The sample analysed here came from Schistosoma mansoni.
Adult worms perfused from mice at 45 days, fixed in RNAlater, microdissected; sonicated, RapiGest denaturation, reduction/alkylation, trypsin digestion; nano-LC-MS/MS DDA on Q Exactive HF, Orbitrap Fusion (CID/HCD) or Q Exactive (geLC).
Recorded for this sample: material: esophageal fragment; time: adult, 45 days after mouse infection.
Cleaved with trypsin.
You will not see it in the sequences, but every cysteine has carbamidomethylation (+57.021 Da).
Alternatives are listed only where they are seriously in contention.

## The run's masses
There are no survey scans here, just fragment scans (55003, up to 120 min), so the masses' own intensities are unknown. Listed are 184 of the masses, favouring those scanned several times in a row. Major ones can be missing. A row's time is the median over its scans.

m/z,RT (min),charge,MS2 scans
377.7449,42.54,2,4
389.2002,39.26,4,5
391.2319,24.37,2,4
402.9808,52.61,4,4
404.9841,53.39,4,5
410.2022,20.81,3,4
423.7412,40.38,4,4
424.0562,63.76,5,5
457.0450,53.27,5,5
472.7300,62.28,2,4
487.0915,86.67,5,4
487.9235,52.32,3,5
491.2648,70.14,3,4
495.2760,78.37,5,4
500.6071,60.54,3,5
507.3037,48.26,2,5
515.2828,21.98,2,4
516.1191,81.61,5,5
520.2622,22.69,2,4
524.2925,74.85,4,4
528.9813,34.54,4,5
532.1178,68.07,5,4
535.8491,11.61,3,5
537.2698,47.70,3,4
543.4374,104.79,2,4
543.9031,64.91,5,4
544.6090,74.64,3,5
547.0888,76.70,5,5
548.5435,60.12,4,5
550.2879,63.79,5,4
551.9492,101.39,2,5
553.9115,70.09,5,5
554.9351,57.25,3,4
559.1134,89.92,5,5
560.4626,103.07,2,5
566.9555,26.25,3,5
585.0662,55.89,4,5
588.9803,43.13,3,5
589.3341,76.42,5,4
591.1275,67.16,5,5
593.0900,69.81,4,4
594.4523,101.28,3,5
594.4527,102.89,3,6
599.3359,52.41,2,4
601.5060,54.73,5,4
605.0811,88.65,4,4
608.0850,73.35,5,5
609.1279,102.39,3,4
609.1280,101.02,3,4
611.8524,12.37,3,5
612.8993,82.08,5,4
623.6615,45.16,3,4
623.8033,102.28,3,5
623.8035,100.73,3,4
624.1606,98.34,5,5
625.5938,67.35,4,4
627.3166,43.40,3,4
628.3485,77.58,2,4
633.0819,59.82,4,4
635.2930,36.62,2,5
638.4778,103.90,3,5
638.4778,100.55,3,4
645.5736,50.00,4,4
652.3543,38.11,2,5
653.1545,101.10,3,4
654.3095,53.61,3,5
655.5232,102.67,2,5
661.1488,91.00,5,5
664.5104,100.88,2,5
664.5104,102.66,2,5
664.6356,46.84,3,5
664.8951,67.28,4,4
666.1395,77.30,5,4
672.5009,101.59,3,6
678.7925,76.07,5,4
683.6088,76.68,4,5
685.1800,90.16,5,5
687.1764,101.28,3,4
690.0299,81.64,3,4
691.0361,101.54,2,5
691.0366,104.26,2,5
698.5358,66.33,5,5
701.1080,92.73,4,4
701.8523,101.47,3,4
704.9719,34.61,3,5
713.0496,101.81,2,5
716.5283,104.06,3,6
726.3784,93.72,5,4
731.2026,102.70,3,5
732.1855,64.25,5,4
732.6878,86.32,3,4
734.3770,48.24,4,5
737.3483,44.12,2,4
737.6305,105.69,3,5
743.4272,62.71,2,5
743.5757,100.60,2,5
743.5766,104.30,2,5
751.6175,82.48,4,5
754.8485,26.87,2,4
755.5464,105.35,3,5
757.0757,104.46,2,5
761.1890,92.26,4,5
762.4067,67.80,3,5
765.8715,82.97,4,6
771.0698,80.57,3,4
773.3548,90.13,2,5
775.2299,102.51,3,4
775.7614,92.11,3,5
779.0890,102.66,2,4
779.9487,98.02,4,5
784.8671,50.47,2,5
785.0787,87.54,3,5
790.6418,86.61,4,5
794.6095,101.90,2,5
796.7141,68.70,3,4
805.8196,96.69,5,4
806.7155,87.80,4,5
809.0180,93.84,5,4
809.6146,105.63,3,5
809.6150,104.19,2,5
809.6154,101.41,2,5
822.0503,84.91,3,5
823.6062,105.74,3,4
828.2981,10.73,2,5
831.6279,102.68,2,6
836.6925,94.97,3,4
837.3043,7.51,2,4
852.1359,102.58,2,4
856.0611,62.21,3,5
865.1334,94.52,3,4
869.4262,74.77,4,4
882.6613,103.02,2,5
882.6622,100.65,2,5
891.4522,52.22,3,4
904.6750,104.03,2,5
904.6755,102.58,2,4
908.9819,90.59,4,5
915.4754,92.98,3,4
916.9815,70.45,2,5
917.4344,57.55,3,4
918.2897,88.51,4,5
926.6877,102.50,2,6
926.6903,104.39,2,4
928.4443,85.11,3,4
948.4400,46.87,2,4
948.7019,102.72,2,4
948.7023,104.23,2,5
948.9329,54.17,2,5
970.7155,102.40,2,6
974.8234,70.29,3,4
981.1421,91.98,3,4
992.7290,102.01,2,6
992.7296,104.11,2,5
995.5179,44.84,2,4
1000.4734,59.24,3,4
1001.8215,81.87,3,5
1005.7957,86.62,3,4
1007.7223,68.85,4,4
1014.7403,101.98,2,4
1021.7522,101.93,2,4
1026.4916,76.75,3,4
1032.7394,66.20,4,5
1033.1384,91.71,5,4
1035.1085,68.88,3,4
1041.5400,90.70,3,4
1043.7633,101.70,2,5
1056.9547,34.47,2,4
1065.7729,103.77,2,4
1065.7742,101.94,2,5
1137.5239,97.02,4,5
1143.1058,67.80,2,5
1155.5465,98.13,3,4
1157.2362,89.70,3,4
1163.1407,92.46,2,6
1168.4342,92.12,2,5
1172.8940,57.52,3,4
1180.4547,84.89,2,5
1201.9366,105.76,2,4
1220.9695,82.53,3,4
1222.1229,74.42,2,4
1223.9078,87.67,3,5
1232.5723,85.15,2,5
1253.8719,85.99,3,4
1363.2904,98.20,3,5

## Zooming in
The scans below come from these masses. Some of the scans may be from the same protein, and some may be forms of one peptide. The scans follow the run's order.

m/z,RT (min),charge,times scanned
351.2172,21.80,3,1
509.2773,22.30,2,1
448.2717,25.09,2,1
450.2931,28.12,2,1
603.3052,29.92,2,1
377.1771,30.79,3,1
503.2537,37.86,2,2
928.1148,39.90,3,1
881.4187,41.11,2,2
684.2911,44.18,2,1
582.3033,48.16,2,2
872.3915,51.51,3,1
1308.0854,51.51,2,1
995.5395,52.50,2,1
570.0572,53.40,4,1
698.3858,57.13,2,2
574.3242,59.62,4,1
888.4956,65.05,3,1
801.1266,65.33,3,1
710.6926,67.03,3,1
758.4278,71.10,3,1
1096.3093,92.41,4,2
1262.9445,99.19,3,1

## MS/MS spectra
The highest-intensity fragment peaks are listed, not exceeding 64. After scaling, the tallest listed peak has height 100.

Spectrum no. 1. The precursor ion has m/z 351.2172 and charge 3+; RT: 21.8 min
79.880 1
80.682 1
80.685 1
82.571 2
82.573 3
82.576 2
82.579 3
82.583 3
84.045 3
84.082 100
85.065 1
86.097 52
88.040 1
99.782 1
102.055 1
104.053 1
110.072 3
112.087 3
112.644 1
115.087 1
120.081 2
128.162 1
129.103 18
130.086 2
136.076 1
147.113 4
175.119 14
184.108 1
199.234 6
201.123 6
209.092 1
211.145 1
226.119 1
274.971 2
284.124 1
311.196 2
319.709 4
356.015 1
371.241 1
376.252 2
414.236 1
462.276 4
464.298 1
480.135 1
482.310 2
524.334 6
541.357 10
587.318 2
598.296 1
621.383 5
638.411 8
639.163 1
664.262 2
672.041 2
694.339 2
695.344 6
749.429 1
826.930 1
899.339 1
Peak annotations: y1 at 175.119 | y4 at 541.357 | y5 at 638.411 | y5^2 at 319.709 | y6^2 at 376.252 | y8^2 at 462.276 | b4 at 414.236 | y4-NH3 at 524.334 | y5-NH3 at 621.383 | y5-NH3^2 at 311.196 | b3-NH3 at 284.124 | int PPIR at 464.298 | imm(K-NH3) at 84.082 | imm(L/I) at 86.097 | imm(D) at 88.040 | imm(R-NH3) at 112.087
Top hit: KGDIPPIRR (prob. 0.99)

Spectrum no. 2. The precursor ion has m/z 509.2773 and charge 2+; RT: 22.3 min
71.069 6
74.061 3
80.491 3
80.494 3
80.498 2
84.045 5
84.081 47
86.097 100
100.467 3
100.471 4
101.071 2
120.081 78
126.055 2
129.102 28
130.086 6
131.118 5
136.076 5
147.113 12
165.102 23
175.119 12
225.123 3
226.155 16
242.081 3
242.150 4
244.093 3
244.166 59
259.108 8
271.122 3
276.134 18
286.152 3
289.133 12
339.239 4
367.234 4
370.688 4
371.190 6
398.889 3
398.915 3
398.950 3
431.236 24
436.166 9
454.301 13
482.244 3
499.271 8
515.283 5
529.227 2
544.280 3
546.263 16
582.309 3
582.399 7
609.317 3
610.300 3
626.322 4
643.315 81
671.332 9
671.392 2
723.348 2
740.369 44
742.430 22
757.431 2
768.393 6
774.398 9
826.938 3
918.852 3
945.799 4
Peak annotations: y1 at 147.113 | y2 at 244.166 | y4 at 454.301 | y5 at 582.399 | y6 at 742.430 | b2 at 276.134 | b3 at 436.166 | b6 at 774.398 | y1-H2O at 129.102 | y1-NH3 at 130.086 | y2-H2O at 226.155 | y3-H2O at 339.239 | b2-NH3 at 259.108 | int CK at 289.133 | int CKPI at 499.271 | imm(Q-NH3) at 84.045 | imm(K-NH3) at 84.081 | imm(L/I) at 86.097 | imm(Q) at 101.071 | imm(F) at 120.081
Top hit: FQCKPIPK (prob. 0.90)

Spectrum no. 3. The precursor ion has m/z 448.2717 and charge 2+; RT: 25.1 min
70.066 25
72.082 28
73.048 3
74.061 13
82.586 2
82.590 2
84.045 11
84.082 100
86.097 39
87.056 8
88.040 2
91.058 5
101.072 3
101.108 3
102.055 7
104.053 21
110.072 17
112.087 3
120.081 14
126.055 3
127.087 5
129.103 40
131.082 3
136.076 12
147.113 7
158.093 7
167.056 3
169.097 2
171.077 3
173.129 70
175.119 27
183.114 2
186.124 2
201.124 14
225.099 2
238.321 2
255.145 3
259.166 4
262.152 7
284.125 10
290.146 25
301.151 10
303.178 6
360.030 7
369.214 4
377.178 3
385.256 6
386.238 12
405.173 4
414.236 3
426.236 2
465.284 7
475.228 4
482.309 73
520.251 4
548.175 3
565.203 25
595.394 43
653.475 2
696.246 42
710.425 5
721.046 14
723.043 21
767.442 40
Against scan 1, this peptide measures about 156.10 Da lighter. Recurring here: scan 1's b4 and y1. Moved by the same mass: scan 1's y4 to 385.256 (y3 here), y5 to 482.309 (y4 here).
Peak annotations: y1 at 175.119 | y3 at 385.256 | y4 at 482.309 | y5 at 595.394 | y6 at 710.425 | y7 at 767.442 | b2 at 186.124 | b3 at 301.151 | b4 at 414.236 | y1-NH3 at 158.093 | y4-NH3 at 465.284 | b2-NH3 at 169.097 | b3-NH3 at 284.125 | a1 at 101.108 | a4 at 386.238 | imm(P) at 70.066 | imm(K-NH3) at 84.082 | imm(L/I) at 86.097 | imm(D) at 88.040 | imm(R-NH3) at 112.087
Top hit: KGDIPPIR (prob. 0.99)

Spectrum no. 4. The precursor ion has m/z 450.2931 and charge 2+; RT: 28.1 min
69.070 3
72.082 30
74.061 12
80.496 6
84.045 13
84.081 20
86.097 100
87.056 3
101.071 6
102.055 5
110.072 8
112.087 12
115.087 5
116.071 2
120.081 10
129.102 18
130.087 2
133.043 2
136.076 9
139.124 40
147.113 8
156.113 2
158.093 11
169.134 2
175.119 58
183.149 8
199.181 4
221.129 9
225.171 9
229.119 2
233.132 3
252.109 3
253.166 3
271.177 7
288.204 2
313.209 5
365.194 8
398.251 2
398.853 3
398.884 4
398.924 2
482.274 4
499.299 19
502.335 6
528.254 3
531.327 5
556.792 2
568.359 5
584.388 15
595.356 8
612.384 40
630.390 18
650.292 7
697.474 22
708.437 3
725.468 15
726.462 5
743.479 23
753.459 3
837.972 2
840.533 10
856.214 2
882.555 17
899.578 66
Peak annotations: y1 at 175.119 | y2 at 288.204 | y4 at 502.335 | y5 at 630.390 | y6 at 743.479 | b3 at 398.251 | b4 at 499.299 | b5 at 612.384 | b6 at 725.468 | y1-NH3 at 158.093 | y2-NH3 at 271.177 | b2-NH3 at 253.166 | b4-NH3 at 482.274 | b5-NH3 at 595.356 | b6-NH3 at 708.437 | a5 at 584.388 | a6 at 697.474 | precursor at 899.578 | imm(T) at 74.061 | imm(Q-NH3) at 84.045 | imm(L/I) at 86.097 | imm(Q) at 101.071 | imm(R-NH3) at 112.087
Top hit: RIQTIIR (prob. 0.99)

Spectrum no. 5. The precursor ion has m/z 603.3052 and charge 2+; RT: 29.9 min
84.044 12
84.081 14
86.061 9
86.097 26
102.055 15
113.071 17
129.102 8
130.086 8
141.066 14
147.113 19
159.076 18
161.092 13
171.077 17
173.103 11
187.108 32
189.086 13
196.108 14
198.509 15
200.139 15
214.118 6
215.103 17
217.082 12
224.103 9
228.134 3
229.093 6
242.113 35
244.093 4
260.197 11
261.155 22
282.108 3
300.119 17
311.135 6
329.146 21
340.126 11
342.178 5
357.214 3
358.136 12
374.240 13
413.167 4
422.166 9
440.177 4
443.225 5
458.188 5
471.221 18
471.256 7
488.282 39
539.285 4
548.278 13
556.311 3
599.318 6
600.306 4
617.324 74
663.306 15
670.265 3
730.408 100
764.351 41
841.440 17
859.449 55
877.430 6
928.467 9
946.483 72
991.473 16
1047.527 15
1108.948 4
Peak annotations: y1 at 147.113 | y2 at 260.197 | y3 at 374.240 | y4 at 488.282 | y5 at 617.324 | y6 at 730.408 | y7 at 859.449 | y8 at 946.483 | y9 at 1047.527 | b2 at 159.076 | y1-H2O at 129.102 | y1-NH3 at 130.086 | y3-NH3 at 357.214 | y4-NH3 at 471.256 | y5-H2O at 599.318 | y7-H2O at 841.440 | y8-H2O at 928.467 | b2-H2O at 141.066 | b3-H2O at 242.113 | b4-H2O at 329.146 | b5-H2O at 458.188 | int TS-CO at 161.092 | int TS-H2O at 171.077 | int TS at 189.086 | int NI-CO at 200.139 | int SE at 217.082 | int NI at 228.134 | int NN at 229.093 | int EN at 244.093 | int ENN-H2O at 340.126 | int NNI at 342.178 | int ENN at 358.136 | int IENN at 471.221 | imm(E-H2O) at 84.044 | imm(K-NH3) at 84.081 | imm(L/I) at 86.097 | imm(E) at 102.055
Top hit: GTTSEIENNIK (prob. 0.99)
Likely interfering peptide: DVNLTDSNATR, charge 2, m/z 603.29; its peaks: b2 at 215.103 | y5 at 548.278 | y6 at 663.306 | y7 at 764.351 | y8 at 877.430 | y9 at 991.473

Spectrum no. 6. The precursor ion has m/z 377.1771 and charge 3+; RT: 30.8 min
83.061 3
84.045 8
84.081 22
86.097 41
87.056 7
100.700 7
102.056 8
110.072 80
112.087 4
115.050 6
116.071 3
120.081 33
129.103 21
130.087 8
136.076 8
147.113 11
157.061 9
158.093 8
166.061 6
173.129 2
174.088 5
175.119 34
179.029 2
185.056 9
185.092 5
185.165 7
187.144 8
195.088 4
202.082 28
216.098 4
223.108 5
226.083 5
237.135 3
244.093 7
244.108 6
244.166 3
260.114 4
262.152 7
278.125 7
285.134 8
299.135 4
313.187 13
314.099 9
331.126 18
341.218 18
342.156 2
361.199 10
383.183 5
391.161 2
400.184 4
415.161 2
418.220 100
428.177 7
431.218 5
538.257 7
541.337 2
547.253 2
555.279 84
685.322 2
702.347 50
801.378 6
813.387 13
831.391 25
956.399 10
Peak annotations: y1 at 175.119 | y2 at 361.199 | y3 at 418.220 | y4 at 555.279 | y5 at 702.347 | y6 at 831.391 | b2 at 185.092 | b3 at 299.135 | b4 at 428.177 | y1-NH3 at 158.093 | y4-NH3 at 538.257 | y5-NH3 at 685.322 | y6-H2O at 813.387 | a4 at 400.184 | int SN-CO at 174.088 | int HG at 195.088 | int SN at 202.082 | int NE-CO at 216.098 | int NE-H2O at 226.083 | int NE at 244.093 | int GW at 244.108 | int FH at 285.134 | int SNE at 331.126 | int FHG at 342.156 | int NEF at 391.161 | imm(E-H2O) at 84.045 | imm(N) at 87.056 | imm(E) at 102.056 | imm(H) at 110.072 | imm(R-NH3) at 112.087 | imm(F) at 120.081
Top hit: PSNEFHGWR (prob. 0.99)

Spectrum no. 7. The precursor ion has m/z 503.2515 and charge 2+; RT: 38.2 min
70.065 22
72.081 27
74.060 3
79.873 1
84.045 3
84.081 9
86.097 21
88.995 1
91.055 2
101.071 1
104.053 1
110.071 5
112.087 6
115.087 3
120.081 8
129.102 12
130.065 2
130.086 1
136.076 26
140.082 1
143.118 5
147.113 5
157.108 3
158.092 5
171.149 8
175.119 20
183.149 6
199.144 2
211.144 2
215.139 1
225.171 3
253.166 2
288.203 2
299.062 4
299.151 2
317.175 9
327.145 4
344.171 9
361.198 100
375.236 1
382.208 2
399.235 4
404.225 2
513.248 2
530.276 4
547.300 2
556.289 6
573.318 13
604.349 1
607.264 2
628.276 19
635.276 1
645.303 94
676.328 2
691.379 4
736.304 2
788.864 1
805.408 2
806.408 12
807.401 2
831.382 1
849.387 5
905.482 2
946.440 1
Peak annotations: y1 at 175.119 | y2 at 361.198 | y4 at 607.264 | y5 at 736.304 | y6 at 849.387 | b3 at 399.235 | b4 at 530.276 | b5 at 645.303 | b6 at 831.382 | y1-H2O at 157.108 | y1-NH3 at 158.092 | y2-NH3 at 344.171 | b2-NH3 at 253.166 | b3-NH3 at 382.208 | b4-NH3 at 513.248 | b5-NH3 at 628.276 | imm(E-H2O) at 84.045 | imm(L/I) at 86.097 | imm(M) at 104.053 | imm(R-NH3) at 112.087
Top hit: RLEMDWR (prob. 0.99)

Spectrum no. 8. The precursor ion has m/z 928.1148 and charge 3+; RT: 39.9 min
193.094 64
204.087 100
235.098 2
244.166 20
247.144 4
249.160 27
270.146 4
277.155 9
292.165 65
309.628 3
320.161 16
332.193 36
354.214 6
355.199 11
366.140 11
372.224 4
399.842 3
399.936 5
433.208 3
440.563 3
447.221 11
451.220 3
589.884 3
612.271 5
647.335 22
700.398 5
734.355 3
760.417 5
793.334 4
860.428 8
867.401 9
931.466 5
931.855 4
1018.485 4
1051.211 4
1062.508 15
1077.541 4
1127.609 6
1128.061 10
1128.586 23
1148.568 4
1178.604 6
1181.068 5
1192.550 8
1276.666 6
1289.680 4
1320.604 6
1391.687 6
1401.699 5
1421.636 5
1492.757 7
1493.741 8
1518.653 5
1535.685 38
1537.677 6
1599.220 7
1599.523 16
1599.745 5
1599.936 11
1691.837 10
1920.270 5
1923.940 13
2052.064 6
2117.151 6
Peak annotations: y3 at 332.193 | y4 at 447.221 | y6 at 647.335 | y7 at 760.417 | y12 at 1289.680 | b2 at 277.155 | b4 at 451.220 | b11 at 1178.604 | b14 at 1492.757 | b4-H2O at 433.208 | a2 at 249.160 | HexNAc at 204.087 | HexHexNAc at 366.140 | Y1^2 at 1128.061 | Y4^2 at 1391.687 | Y0 at 2052.064
Top hit: IYSSLAQTDKAN(HexNAc2Hex2)LSLDGQK (prob. 0.90)

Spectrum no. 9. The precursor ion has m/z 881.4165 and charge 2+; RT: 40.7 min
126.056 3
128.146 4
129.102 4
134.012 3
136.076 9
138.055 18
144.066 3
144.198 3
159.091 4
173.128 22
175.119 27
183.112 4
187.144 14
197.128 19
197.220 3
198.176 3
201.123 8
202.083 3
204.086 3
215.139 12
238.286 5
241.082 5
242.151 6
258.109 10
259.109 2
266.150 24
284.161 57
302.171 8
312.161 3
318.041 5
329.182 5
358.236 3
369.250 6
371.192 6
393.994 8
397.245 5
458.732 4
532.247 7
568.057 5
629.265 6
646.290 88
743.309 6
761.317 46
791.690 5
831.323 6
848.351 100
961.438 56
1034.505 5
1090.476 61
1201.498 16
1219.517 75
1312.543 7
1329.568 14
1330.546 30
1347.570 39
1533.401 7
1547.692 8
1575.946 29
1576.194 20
Peak annotations: y1 at 175.119 | y4 at 532.247 | y5 at 646.290 | y6 at 761.317 | y7 at 848.351 | y8 at 961.438 | y9 at 1090.476 | y10 at 1219.517 | y11 at 1347.570 | y13 at 1547.692 | b2 at 215.139 | b3 at 302.171 | y5-NH3 at 629.265 | y6-H2O at 743.309 | y7-NH3 at 831.323 | y10-H2O at 1201.498 | y11-H2O at 1329.568 | y11-NH3 at 1330.546 | b2-H2O at 197.128 | b3-H2O at 284.161 | b4-H2O at 397.245 | a2 at 187.144 | int SI-CO at 173.128 | int SI-H2O at 183.112 | int SI at 201.123 | int IQ at 242.151 | int QE at 258.109 | int SIQ at 329.182 | int IQE at 371.192
Top hit: ITSIQEELSN(deam)NNNER (prob. 0.98)

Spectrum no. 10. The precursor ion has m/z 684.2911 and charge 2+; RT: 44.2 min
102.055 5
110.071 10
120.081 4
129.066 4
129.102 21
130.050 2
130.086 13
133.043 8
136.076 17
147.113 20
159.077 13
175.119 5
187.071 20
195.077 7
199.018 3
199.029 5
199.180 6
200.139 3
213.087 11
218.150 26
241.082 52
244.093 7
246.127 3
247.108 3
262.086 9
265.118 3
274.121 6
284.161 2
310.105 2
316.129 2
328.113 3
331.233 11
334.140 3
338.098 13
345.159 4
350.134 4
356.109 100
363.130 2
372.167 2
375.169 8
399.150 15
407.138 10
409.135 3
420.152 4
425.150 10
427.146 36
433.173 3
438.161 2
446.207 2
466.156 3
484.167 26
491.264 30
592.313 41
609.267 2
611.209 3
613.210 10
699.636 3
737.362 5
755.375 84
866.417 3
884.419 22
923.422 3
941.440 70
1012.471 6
Peak annotations: y1 at 147.113 | y2 at 218.150 | y3 at 331.233 | y4 at 491.264 | y5 at 592.313 | y6 at 755.375 | y7 at 884.419 | y8 at 941.440 | y9 at 1012.471 | b2 at 241.082 | b3 at 356.109 | b4 at 427.146 | b5 at 484.167 | b6 at 613.210 | y1-H2O at 129.102 | y1-NH3 at 130.086 | y2-H2O at 200.139 | y6-H2O at 737.362 | y8-H2O at 923.422 | b3-H2O at 338.098 | b4-H2O at 409.135 | b5-H2O at 466.156 | a2 at 213.087 | a3 at 328.113 | a4 at 399.150 | int AG at 129.066 | int DA-CO at 159.077 | int DA at 187.071 | int DAG at 244.093 | int CI-CO at 246.127 | int YT-H2O at 247.108 | int TC at 262.086 | int YT at 265.118 | int CI at 274.121 | int CIA at 345.159 | int GEY at 350.134 | int TCI at 375.169 | int YTC-H2O at 407.138 | int YTC at 425.150 | int TCIA at 446.207 | imm(E) at 102.055 | imm(C(cam)) at 133.043 | imm(Y) at 136.076
Top hit: (pyro)-QEDAGEYTCIAK (prob. 0.99)

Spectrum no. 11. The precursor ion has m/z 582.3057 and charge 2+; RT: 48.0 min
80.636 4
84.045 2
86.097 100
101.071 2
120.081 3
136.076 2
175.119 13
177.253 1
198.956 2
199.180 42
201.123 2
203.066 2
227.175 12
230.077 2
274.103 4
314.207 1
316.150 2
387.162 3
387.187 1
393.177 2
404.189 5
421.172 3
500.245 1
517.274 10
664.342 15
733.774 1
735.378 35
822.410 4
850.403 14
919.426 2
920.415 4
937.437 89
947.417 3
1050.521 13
Peak annotations: y1 at 175.119 | y3 at 404.189 | y4 at 517.274 | y5 at 664.342 | y6 at 735.378 | y7 at 850.403 | y8 at 937.437 | y9 at 1050.521 | b2 at 227.175 | b3 at 314.207 | y3-NH3 at 387.162 | y4-NH3 at 500.245 | y8-H2O at 919.426 | y8-NH3 at 920.415 | a2 at 199.180 | int LS at 201.123 | int SD at 203.066 | int ND at 230.077 | int SDA at 274.103 | int LSD at 316.150 | int LSDA at 387.187 | int SDAF at 421.172 | imm(L/I) at 86.097 | imm(F) at 120.081
Top hit: ILSDAFINDR (prob. 0.99)

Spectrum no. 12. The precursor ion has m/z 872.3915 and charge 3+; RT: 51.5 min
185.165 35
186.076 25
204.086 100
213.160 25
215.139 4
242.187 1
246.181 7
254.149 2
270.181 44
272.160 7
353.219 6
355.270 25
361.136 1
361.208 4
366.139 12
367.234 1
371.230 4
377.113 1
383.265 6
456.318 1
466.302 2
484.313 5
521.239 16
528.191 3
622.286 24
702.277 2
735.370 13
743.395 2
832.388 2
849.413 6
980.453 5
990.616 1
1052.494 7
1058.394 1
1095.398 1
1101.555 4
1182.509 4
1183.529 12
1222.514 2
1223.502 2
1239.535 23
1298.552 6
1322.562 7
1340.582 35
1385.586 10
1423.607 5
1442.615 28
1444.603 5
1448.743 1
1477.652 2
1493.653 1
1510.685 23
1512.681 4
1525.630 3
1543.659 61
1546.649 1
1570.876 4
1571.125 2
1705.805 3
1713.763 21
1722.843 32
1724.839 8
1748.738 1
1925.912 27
Peak annotations: y2 at 246.181 | y3 at 361.208 | y4 at 521.239 | y5 at 622.286 | y6 at 735.370 | y7 at 849.413 | y8 at 980.453 | y10 at 1182.509 | y11 at 1239.535 | y12 at 1340.582 | y14 at 1510.685 | b2 at 213.160 | b3 at 270.181 | b4 at 383.265 | b5 at 484.313 | b8 at 743.395 | b11 at 1101.555 | b14 at 1477.652 | y7-NH3 at 832.388 | y11-NH3 at 1222.514 | y12-H2O at 1322.562 | y14-NH3 at 1493.653 | b5-H2O at 466.302 | a2 at 185.165 | a3 at 242.187 | a4 at 355.270 | a5 at 456.318 | HexNAc-H2O at 186.076 | HexNAc at 204.086 | HexHexNAc at 366.139 | Hex2HexNAc at 528.191 | Y0 at 1722.843 | Y1 at 1925.912 | int IT at 215.139 | int GIT-H2O at 254.149 | int GIT at 272.160 | int TGSD at 361.136 | int VGIT at 371.230 | int TCD at 377.113
Top hit: LVGITGSDMN(HexNAc2Hex3)LTCDVK (prob. 0.90)

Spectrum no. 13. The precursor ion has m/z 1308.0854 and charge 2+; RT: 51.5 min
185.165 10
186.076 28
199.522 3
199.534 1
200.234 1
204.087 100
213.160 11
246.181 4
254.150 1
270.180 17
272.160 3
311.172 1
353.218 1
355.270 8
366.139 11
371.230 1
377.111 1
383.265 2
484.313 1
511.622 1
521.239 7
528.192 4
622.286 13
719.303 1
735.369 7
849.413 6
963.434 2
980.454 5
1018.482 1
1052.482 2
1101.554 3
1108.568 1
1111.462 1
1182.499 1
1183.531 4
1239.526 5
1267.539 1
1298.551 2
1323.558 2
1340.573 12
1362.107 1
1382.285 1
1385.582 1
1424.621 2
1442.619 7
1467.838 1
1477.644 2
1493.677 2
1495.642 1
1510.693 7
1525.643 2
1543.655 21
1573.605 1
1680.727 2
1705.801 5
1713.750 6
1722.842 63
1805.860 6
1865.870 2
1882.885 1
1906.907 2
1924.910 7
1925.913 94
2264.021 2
Peak annotations: y2 at 246.181 | y4 at 521.239 | y5 at 622.286 | y6 at 735.369 | y7 at 849.413 | y8 at 980.454 | y10 at 1182.499 | y11 at 1239.526 | y12 at 1340.573 | y14 at 1510.693 | b2 at 213.160 | b3 at 270.180 | b4 at 383.265 | b5 at 484.313 | b11 at 1101.554 | y8-NH3 at 963.434 | y12-NH3 at 1323.558 | a2 at 185.165 | a4 at 355.270 | HexNAc-H2O at 186.076 | HexNAc at 204.087 | HexHexNAc at 366.139 | Hex2HexNAc at 528.192 | Y0 at 1722.842 | Y1 at 1925.913 | int GIT-H2O at 254.150 | int GIT at 272.160 | int VGIT at 371.230 | int TCD at 377.111
Top hit: LVGITGSDMN(HexNAc2Hex3)LTCDVK (prob. 0.90)

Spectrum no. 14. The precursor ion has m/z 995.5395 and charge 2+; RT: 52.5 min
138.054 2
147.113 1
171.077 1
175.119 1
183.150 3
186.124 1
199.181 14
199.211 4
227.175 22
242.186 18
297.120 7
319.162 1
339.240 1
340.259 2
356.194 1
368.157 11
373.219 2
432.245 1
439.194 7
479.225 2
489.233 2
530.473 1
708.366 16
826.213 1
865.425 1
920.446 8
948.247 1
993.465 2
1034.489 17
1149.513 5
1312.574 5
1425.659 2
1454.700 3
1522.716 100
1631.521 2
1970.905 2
Peak annotations: y1 at 175.119 | y3 at 373.219 | y6 at 708.366 | y8 at 920.446 | y9 at 1034.489 | y10 at 1149.513 | y11 at 1312.574 | y12 at 1425.659 | y13 at 1522.716 | b2 at 227.175 | b3 at 340.259 | y3-NH3 at 356.194 | a2 at 199.181 | int LK at 242.186 | int LKP at 339.240 | int PIYD at 489.233
Top hit: IILKPIYDNPDSTFPTR (prob. 0.99)

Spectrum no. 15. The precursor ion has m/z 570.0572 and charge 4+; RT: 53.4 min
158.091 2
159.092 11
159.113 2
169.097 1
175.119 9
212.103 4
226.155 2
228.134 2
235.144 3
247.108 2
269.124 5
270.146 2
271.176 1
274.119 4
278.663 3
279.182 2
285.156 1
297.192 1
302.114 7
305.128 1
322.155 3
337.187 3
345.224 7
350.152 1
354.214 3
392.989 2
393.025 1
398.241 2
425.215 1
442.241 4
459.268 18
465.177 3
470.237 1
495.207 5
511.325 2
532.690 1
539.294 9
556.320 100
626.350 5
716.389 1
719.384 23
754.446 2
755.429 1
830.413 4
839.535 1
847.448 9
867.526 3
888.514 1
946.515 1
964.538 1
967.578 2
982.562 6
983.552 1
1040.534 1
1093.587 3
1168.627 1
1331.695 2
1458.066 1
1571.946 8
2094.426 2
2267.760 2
Peak annotations: y1 at 175.119 | y3 at 345.224 | y4 at 459.268 | y5 at 556.320 | y5^2 at 278.663 | y6 at 719.384 | y7 at 847.448 | y8 at 946.515 | b2 at 226.155 | b3 at 297.192 | b4 at 398.241 | b5 at 511.325 | b6 at 626.350 | b7 at 754.446 | b8 at 867.526 | b9 at 982.562 | b10 at 1168.627 | b11 at 1331.695 | y1-NH3 at 158.091 | y2-NH3 at 271.176 | y4-NH3 at 442.241 | y5-NH3 at 539.294 | y7-NH3 at 830.413 | b3-H2O at 279.182 | b9-H2O at 964.538 | a8 at 839.535 | int PA at 169.097 | int PN at 212.103 | int VQ at 228.134 | int PNG at 269.124 | int PAT at 270.146 | int DW-CO at 274.119 | int NGI at 285.156 | int DW at 302.114 | int WY-CO at 322.155 | int WY at 350.152 | int DWY at 465.177 | imm(W) at 159.092
Top hit: KPATIDKIDWYVQYPNGIR (prob. 0.99)

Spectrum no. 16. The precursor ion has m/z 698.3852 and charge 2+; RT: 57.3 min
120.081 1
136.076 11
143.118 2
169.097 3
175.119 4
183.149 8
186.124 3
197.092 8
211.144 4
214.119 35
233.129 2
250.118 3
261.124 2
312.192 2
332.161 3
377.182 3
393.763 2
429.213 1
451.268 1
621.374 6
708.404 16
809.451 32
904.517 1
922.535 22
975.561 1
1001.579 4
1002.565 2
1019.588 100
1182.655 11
Peak annotations: y1 at 175.119 | y3 at 451.268 | y5 at 621.374 | y6 at 708.404 | y7 at 809.451 | y8 at 922.535 | y9 at 1019.588 | y10 at 1182.655 | b2 at 214.119 | b3 at 377.182 | y8-H2O at 904.517 | y9-H2O at 1001.579 | y9-NH3 at 1002.565 | b2-NH3 at 197.092 | a2 at 186.124 | int PL-CO at 183.149 | int PL at 211.144 | int YP-CO at 233.129 | int YP at 261.124 | int PLT at 312.192 | imm(Y) at 136.076
Top hit: VNYPLTSGLYLR (prob. 0.99)

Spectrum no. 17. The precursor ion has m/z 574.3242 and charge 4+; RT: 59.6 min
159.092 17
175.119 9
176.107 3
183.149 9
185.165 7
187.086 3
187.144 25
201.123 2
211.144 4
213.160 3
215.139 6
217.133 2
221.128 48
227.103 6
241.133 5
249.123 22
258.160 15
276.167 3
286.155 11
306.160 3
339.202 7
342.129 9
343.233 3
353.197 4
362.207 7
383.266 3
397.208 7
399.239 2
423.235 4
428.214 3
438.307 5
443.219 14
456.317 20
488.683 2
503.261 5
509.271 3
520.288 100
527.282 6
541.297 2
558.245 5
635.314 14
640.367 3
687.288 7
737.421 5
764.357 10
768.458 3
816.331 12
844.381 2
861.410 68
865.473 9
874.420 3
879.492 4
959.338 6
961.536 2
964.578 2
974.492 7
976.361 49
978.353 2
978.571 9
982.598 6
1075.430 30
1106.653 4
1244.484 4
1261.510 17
Peak annotations: y1 at 175.119 | y2 at 276.167 | y3 at 423.235 | y4 at 520.288 | y5 at 635.314 | y6 at 764.357 | y7 at 861.410 | y8 at 974.492 | b2 at 215.139 | b3 at 343.233 | b4 at 456.317 | b9 at 982.598 | y4-NH3 at 503.261 | y7-NH3 at 844.381 | b4-H2O at 438.307 | b7-H2O at 737.421 | b9-H2O at 964.578 | b16-NH3^2 at 879.492 | a2 at 187.144 | int LP-CO at 183.149 | int LP at 211.144 | int PE at 227.103 | int PIQ at 339.202 | int PED at 342.129 | int PSDK at 428.214 | int PSDKV at 527.282
Top hit: TIKLPSDKVPIQLPEDPFTR (prob. 0.99)
Likely interfering peptide: TFLVWVCEEDHMR, charge 3, m/z 574.60; its peaks: b2 at 249.123 | y2 at 306.160 | b3 at 362.207 | y3 at 443.219 | y4 at 558.245 | y5 at 687.288 | y6 at 816.331 | y7 at 976.361 | y8 at 1075.430 | y9 at 1261.510

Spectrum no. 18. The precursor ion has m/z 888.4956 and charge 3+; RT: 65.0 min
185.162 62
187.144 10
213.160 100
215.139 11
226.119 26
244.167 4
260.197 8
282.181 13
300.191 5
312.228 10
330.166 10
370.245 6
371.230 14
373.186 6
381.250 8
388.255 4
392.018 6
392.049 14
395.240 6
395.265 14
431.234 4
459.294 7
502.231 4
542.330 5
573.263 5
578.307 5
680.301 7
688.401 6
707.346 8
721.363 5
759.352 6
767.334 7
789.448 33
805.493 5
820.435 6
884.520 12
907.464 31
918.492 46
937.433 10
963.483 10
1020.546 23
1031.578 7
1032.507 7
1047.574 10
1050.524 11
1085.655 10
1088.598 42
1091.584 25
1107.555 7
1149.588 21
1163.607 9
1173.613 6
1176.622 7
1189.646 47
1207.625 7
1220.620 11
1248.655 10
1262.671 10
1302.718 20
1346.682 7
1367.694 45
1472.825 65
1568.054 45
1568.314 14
Peak annotations: y2 at 260.197 | y3 at 388.255 | y4 at 459.294 | y6 at 688.401 | y7 at 789.448 | y8 at 918.492 | y9 at 1031.578 | y10 at 1088.598 | y11 at 1189.646 | y12 at 1302.718 | y14 at 1472.825 | y22^2 at 1176.622 | b2 at 213.160 | b3 at 312.228 | b12 at 1248.655 | y3-H2O at 370.245 | y3-NH3 at 371.230 | y5-H2O at 542.330 | b4-H2O at 381.250 | b11-H2O at 1173.613 | a2 at 185.162 | int IT-CO at 187.144 | int IT at 215.139 | int LVS-H2O at 282.181 | int LVS at 300.191 | int SIE at 330.166
Top hit: VLVSIEGQDHLGIITGIETQTAQIK (prob. 0.99)

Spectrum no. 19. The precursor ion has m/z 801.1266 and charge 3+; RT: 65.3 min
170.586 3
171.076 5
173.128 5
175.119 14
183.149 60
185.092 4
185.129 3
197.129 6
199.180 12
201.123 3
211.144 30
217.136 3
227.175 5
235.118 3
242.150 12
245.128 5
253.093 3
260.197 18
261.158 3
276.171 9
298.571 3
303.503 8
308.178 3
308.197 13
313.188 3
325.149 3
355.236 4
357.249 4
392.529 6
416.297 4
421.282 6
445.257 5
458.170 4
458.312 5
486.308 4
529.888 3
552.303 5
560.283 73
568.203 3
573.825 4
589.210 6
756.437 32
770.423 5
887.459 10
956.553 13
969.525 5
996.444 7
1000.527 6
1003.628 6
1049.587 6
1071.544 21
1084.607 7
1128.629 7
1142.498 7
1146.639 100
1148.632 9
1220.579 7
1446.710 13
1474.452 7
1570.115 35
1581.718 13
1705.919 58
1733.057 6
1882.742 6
Peak annotations: y2 at 260.197 | y4 at 552.303 | y9 at 1049.587 | y10 at 1146.639 | y10^2 at 573.825 | y15 at 1705.919 | b2 at 276.171 | b4 at 486.308 | b9 at 1003.628 | y10-H2O at 1128.629 | a4 at 458.312 | int PLP at 308.197 | int PLPI at 421.282 | int PPIH at 445.257 | int PPIHD at 560.283
Top hit: KFPLPIPPIHDPPSLTVYEIK (prob. 0.90)

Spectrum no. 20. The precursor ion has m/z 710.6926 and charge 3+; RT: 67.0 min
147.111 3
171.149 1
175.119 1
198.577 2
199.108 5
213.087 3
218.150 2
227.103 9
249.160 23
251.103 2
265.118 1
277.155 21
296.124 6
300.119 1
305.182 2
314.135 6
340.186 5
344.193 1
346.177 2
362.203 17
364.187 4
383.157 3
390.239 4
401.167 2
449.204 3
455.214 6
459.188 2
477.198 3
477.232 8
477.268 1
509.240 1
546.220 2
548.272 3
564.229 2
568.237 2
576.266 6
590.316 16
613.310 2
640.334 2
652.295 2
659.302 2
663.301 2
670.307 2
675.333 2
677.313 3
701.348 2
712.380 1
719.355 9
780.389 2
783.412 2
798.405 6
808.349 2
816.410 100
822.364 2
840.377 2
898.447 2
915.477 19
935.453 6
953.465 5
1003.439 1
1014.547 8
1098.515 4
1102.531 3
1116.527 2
Peak annotations: y1 at 147.111 | y2 at 218.150 | y3 at 305.182 | y4 at 362.203 | y5 at 477.232 | y6 at 590.316 | y7 at 719.355 | y8 at 816.410 | y9 at 915.477 | y10 at 1014.547 | b2 at 277.155 | b3 at 390.239 | b5 at 640.334 | b8 at 953.465 | b9 at 1116.527 | y4-H2O at 344.193 | y7-H2O at 701.348 | y8-H2O at 798.405 | y9-NH3 at 898.447 | y15-H2O^2 at 780.389 | b8-H2O at 935.453 | b9-H2O at 1098.515 | a2 at 249.160 | int PE-CO at 199.108 | int PD at 213.087 | int PE at 227.103 | int YS at 251.103 | int TY at 265.118 | int PDT-H2O at 296.124 | int SPD at 300.119 | int PDT at 314.135 | int PEL at 340.186 | int IYS-H2O at 346.177 | int IYS at 364.187 | int SPDT at 401.167 | int PELD at 455.214 | int PDTY at 477.198 | int PDTYV at 576.266 | int PDTYVV at 675.333
Top hit: LYIYSPDTYVVPELDGSAK (prob. 0.99)

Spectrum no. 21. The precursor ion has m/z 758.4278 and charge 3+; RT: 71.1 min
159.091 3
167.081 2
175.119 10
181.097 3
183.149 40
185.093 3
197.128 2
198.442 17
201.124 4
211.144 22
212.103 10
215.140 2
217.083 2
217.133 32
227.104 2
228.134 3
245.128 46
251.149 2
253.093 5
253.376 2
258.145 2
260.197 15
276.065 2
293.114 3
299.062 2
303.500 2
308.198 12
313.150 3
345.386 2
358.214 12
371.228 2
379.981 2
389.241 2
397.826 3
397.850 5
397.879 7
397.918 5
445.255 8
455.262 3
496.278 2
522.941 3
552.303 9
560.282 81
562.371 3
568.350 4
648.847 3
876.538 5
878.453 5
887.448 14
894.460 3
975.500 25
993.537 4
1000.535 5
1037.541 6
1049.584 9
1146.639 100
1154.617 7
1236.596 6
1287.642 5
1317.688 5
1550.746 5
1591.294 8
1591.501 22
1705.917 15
Against scan 19, this peptide measures about 128.10 Da lighter. Recurring here: scan 19's y2, y4, y9, y10 and y15. Moved by the same mass: scan 19's b4 to 358.214 (b3 here).
Peak annotations: y2 at 260.197 | y3 at 389.241 | y4 at 552.303 | y9 at 1049.584 | y10 at 1146.639 | y15 at 1705.917 | b2 at 245.128 | b3 at 358.214 | b4 at 455.262 | b5 at 568.350 | y3-H2O at 371.228 | a2 at 217.133 | int PLP at 308.198 | int PPIH at 445.255 | int PPSLT at 496.278 | int PPIHD at 560.282
Top hit: FPLPIPPIHDPPSLTVYEIK (prob. 0.90)

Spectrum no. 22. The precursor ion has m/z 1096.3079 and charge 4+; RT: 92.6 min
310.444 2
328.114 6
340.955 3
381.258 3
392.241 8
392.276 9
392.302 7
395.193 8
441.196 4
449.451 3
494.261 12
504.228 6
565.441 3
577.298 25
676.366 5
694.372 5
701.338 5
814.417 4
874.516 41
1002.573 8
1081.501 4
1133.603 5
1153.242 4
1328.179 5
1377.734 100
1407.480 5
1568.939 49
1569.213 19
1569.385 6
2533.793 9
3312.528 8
Peak annotations: y7 at 874.516 | y8 at 1002.573 | y9 at 1133.603 | y11 at 1377.734 | b6 at 701.338 | b7 at 814.417 | int PDD at 328.114 | int PPAE at 395.193 | int PDDI at 441.196 | int PPAEV at 494.261 | int PFMQ at 504.228
Top hit: MMEPVIIATEADEITPDDIINPPAEVTVPFMQPYIVQVR (prob. 0.60)

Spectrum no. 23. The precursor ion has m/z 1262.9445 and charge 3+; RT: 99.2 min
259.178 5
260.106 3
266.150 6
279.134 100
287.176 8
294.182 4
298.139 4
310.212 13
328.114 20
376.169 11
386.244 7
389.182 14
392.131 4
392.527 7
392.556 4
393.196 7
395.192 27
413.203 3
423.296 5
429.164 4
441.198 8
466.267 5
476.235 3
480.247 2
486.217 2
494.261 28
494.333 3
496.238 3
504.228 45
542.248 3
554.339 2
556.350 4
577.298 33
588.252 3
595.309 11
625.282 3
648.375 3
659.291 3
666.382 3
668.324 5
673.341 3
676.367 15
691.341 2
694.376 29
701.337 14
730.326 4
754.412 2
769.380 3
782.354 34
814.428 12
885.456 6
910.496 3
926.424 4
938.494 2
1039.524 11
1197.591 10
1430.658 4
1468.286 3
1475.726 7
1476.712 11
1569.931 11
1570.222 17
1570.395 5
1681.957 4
Peak annotations: y2 at 279.134 | y6 at 782.354 | y13 at 1475.726 | b3 at 392.131 | b5 at 588.252 | b6 at 701.337 | b7 at 814.428 | b8 at 885.456 | b13 at 1430.658 | y3-H2O at 389.182 | a6 at 673.341 | int PPA at 266.150 | int PAE at 298.139 | int PVI at 310.212 | int PDD at 328.114 | int PFM at 376.169 | int PPAE at 395.192 | int PVII at 423.296 | int TPDD at 429.164 | int PDDI at 441.198 | int PPAEV at 494.261 | int PVIIA at 494.333 | int PFMQ at 504.228 | int PPAEVT at 595.309 | int PDDIIN at 668.324
Top hit: MMEPVIIATEADEITPDDIINPPAEVTVPFMQPY (prob. 0.90)

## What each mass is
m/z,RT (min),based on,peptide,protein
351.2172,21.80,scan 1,KGDIPPIRR,Basement membrane-specific heparan sulfate proteoglycan core protein (A0A5K4F322)
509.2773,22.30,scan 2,FQCKPIPK,Basement membrane-specific heparan sulfate proteoglycan core protein (A0A5K4F322)
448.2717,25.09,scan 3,KGDIPPIR,Basement membrane-specific heparan sulfate proteoglycan core protein (A0A5K4F322)
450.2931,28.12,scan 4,RIQTIIR,Basement membrane-specific heparan sulfate proteoglycan core protein (A0A5K4F322)
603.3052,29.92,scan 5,GTTSEIENNIK,Basement membrane-specific heparan sulfate proteoglycan core protein (A0A5K4F322)
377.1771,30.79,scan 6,PSNEFHGWR,Basement membrane-specific heparan sulfate proteoglycan core protein (A0A5K4F322)
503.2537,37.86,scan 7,RLEMDWR,Basement membrane-specific heparan sulfate proteoglycan core protein (A0A5K4F322)
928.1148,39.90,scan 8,IYSSLAQTDKAN(HexNAc2Hex2)LSLDGQK,Basement membrane-specific heparan sulfate proteoglycan core protein (A0A5K4F322)
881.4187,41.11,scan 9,ITSIQEELSN(deam)NNNER,Basement membrane-specific heparan sulfate proteoglycan core protein (A0A5K4F322)
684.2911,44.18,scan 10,(pyro)-QEDAGEYTCIAK,Basement membrane-specific heparan sulfate proteoglycan core protein (A0A5K4F322)
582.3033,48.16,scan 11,ILSDAFINDR,Basement membrane-specific heparan sulfate proteoglycan core protein (A0A5K4F322)
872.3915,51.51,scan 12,LVGITGSDMN(HexNAc2Hex3)LTCDVK,Basement membrane-specific heparan sulfate proteoglycan core protein (A0A5K4F322)
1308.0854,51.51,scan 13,LVGITGSDMN(HexNAc2Hex3)LTCDVK,Basement membrane-specific heparan sulfate proteoglycan core protein (A0A5K4F322)
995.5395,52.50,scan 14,IILKPIYDNPDSTFPTR,Basement membrane-specific heparan sulfate proteoglycan core protein (A0A5K4F322)
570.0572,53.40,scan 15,KPATIDKIDWYVQYPNGIR,Basement membrane-specific heparan sulfate proteoglycan core protein (A0A5K4F322)
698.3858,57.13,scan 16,VNYPLTSGLYLR,Basement membrane-specific heparan sulfate proteoglycan core protein (A0A5K4F322)
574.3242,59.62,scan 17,TIKLPSDKVPIQLPEDPFTR,Basement membrane-specific heparan sulfate proteoglycan core protein (A0A5K4F322)
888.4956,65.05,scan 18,VLVSIEGQDHLGIITGIETQTAQIK,Basement membrane-specific heparan sulfate proteoglycan core protein (A0A5K4F322)
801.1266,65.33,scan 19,KFPLPIPPIHDPPSLTVYEIK,Basement membrane-specific heparan sulfate proteoglycan core protein (A0A5K4F322)
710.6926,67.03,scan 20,LYIYSPDTYVVPELDGSAK,Basement membrane-specific heparan sulfate proteoglycan core protein (A0A5K4F322)
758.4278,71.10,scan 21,FPLPIPPIHDPPSLTVYEIK,Basement membrane-specific heparan sulfate proteoglycan core protein (A0A5K4F322)
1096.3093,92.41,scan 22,MMEPVIIATEADEITPDDIINPPAEVTVPFMQPYIVQVR (uncertain),"Basement membrane-specific heparan sulfate proteoglycan core protein (A0A5K4F322), if the peptide is right"
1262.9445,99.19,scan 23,MMEPVIIATEADEITPDDIINPPAEVTVPFMQPY,Basement membrane-specific heparan sulfate proteoglycan core protein (A0A5K4F322)

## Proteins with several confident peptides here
- Scans 1, 2, 3, 4, 5, 6, 7, 8, 9, 10, 11, 12, 13, 14, 15, 16, 17, 18, 19, 20, 21 and 23: 21 peptides of Basement membrane-specific heparan sulfate proteoglycan core protein (A0A5K4F322). These scans cover residues 1742-1753, 1787-1807, 1890-1923, 2006-2012, 2097-2116, 2123-2139, 2180-2194, 2222-2260, 2279-2298, 2303-2321, 2349-2374, 2379-2397, 2463-2487 and 2510-2524 of its 6807 residues. Scan 22 may belong here too.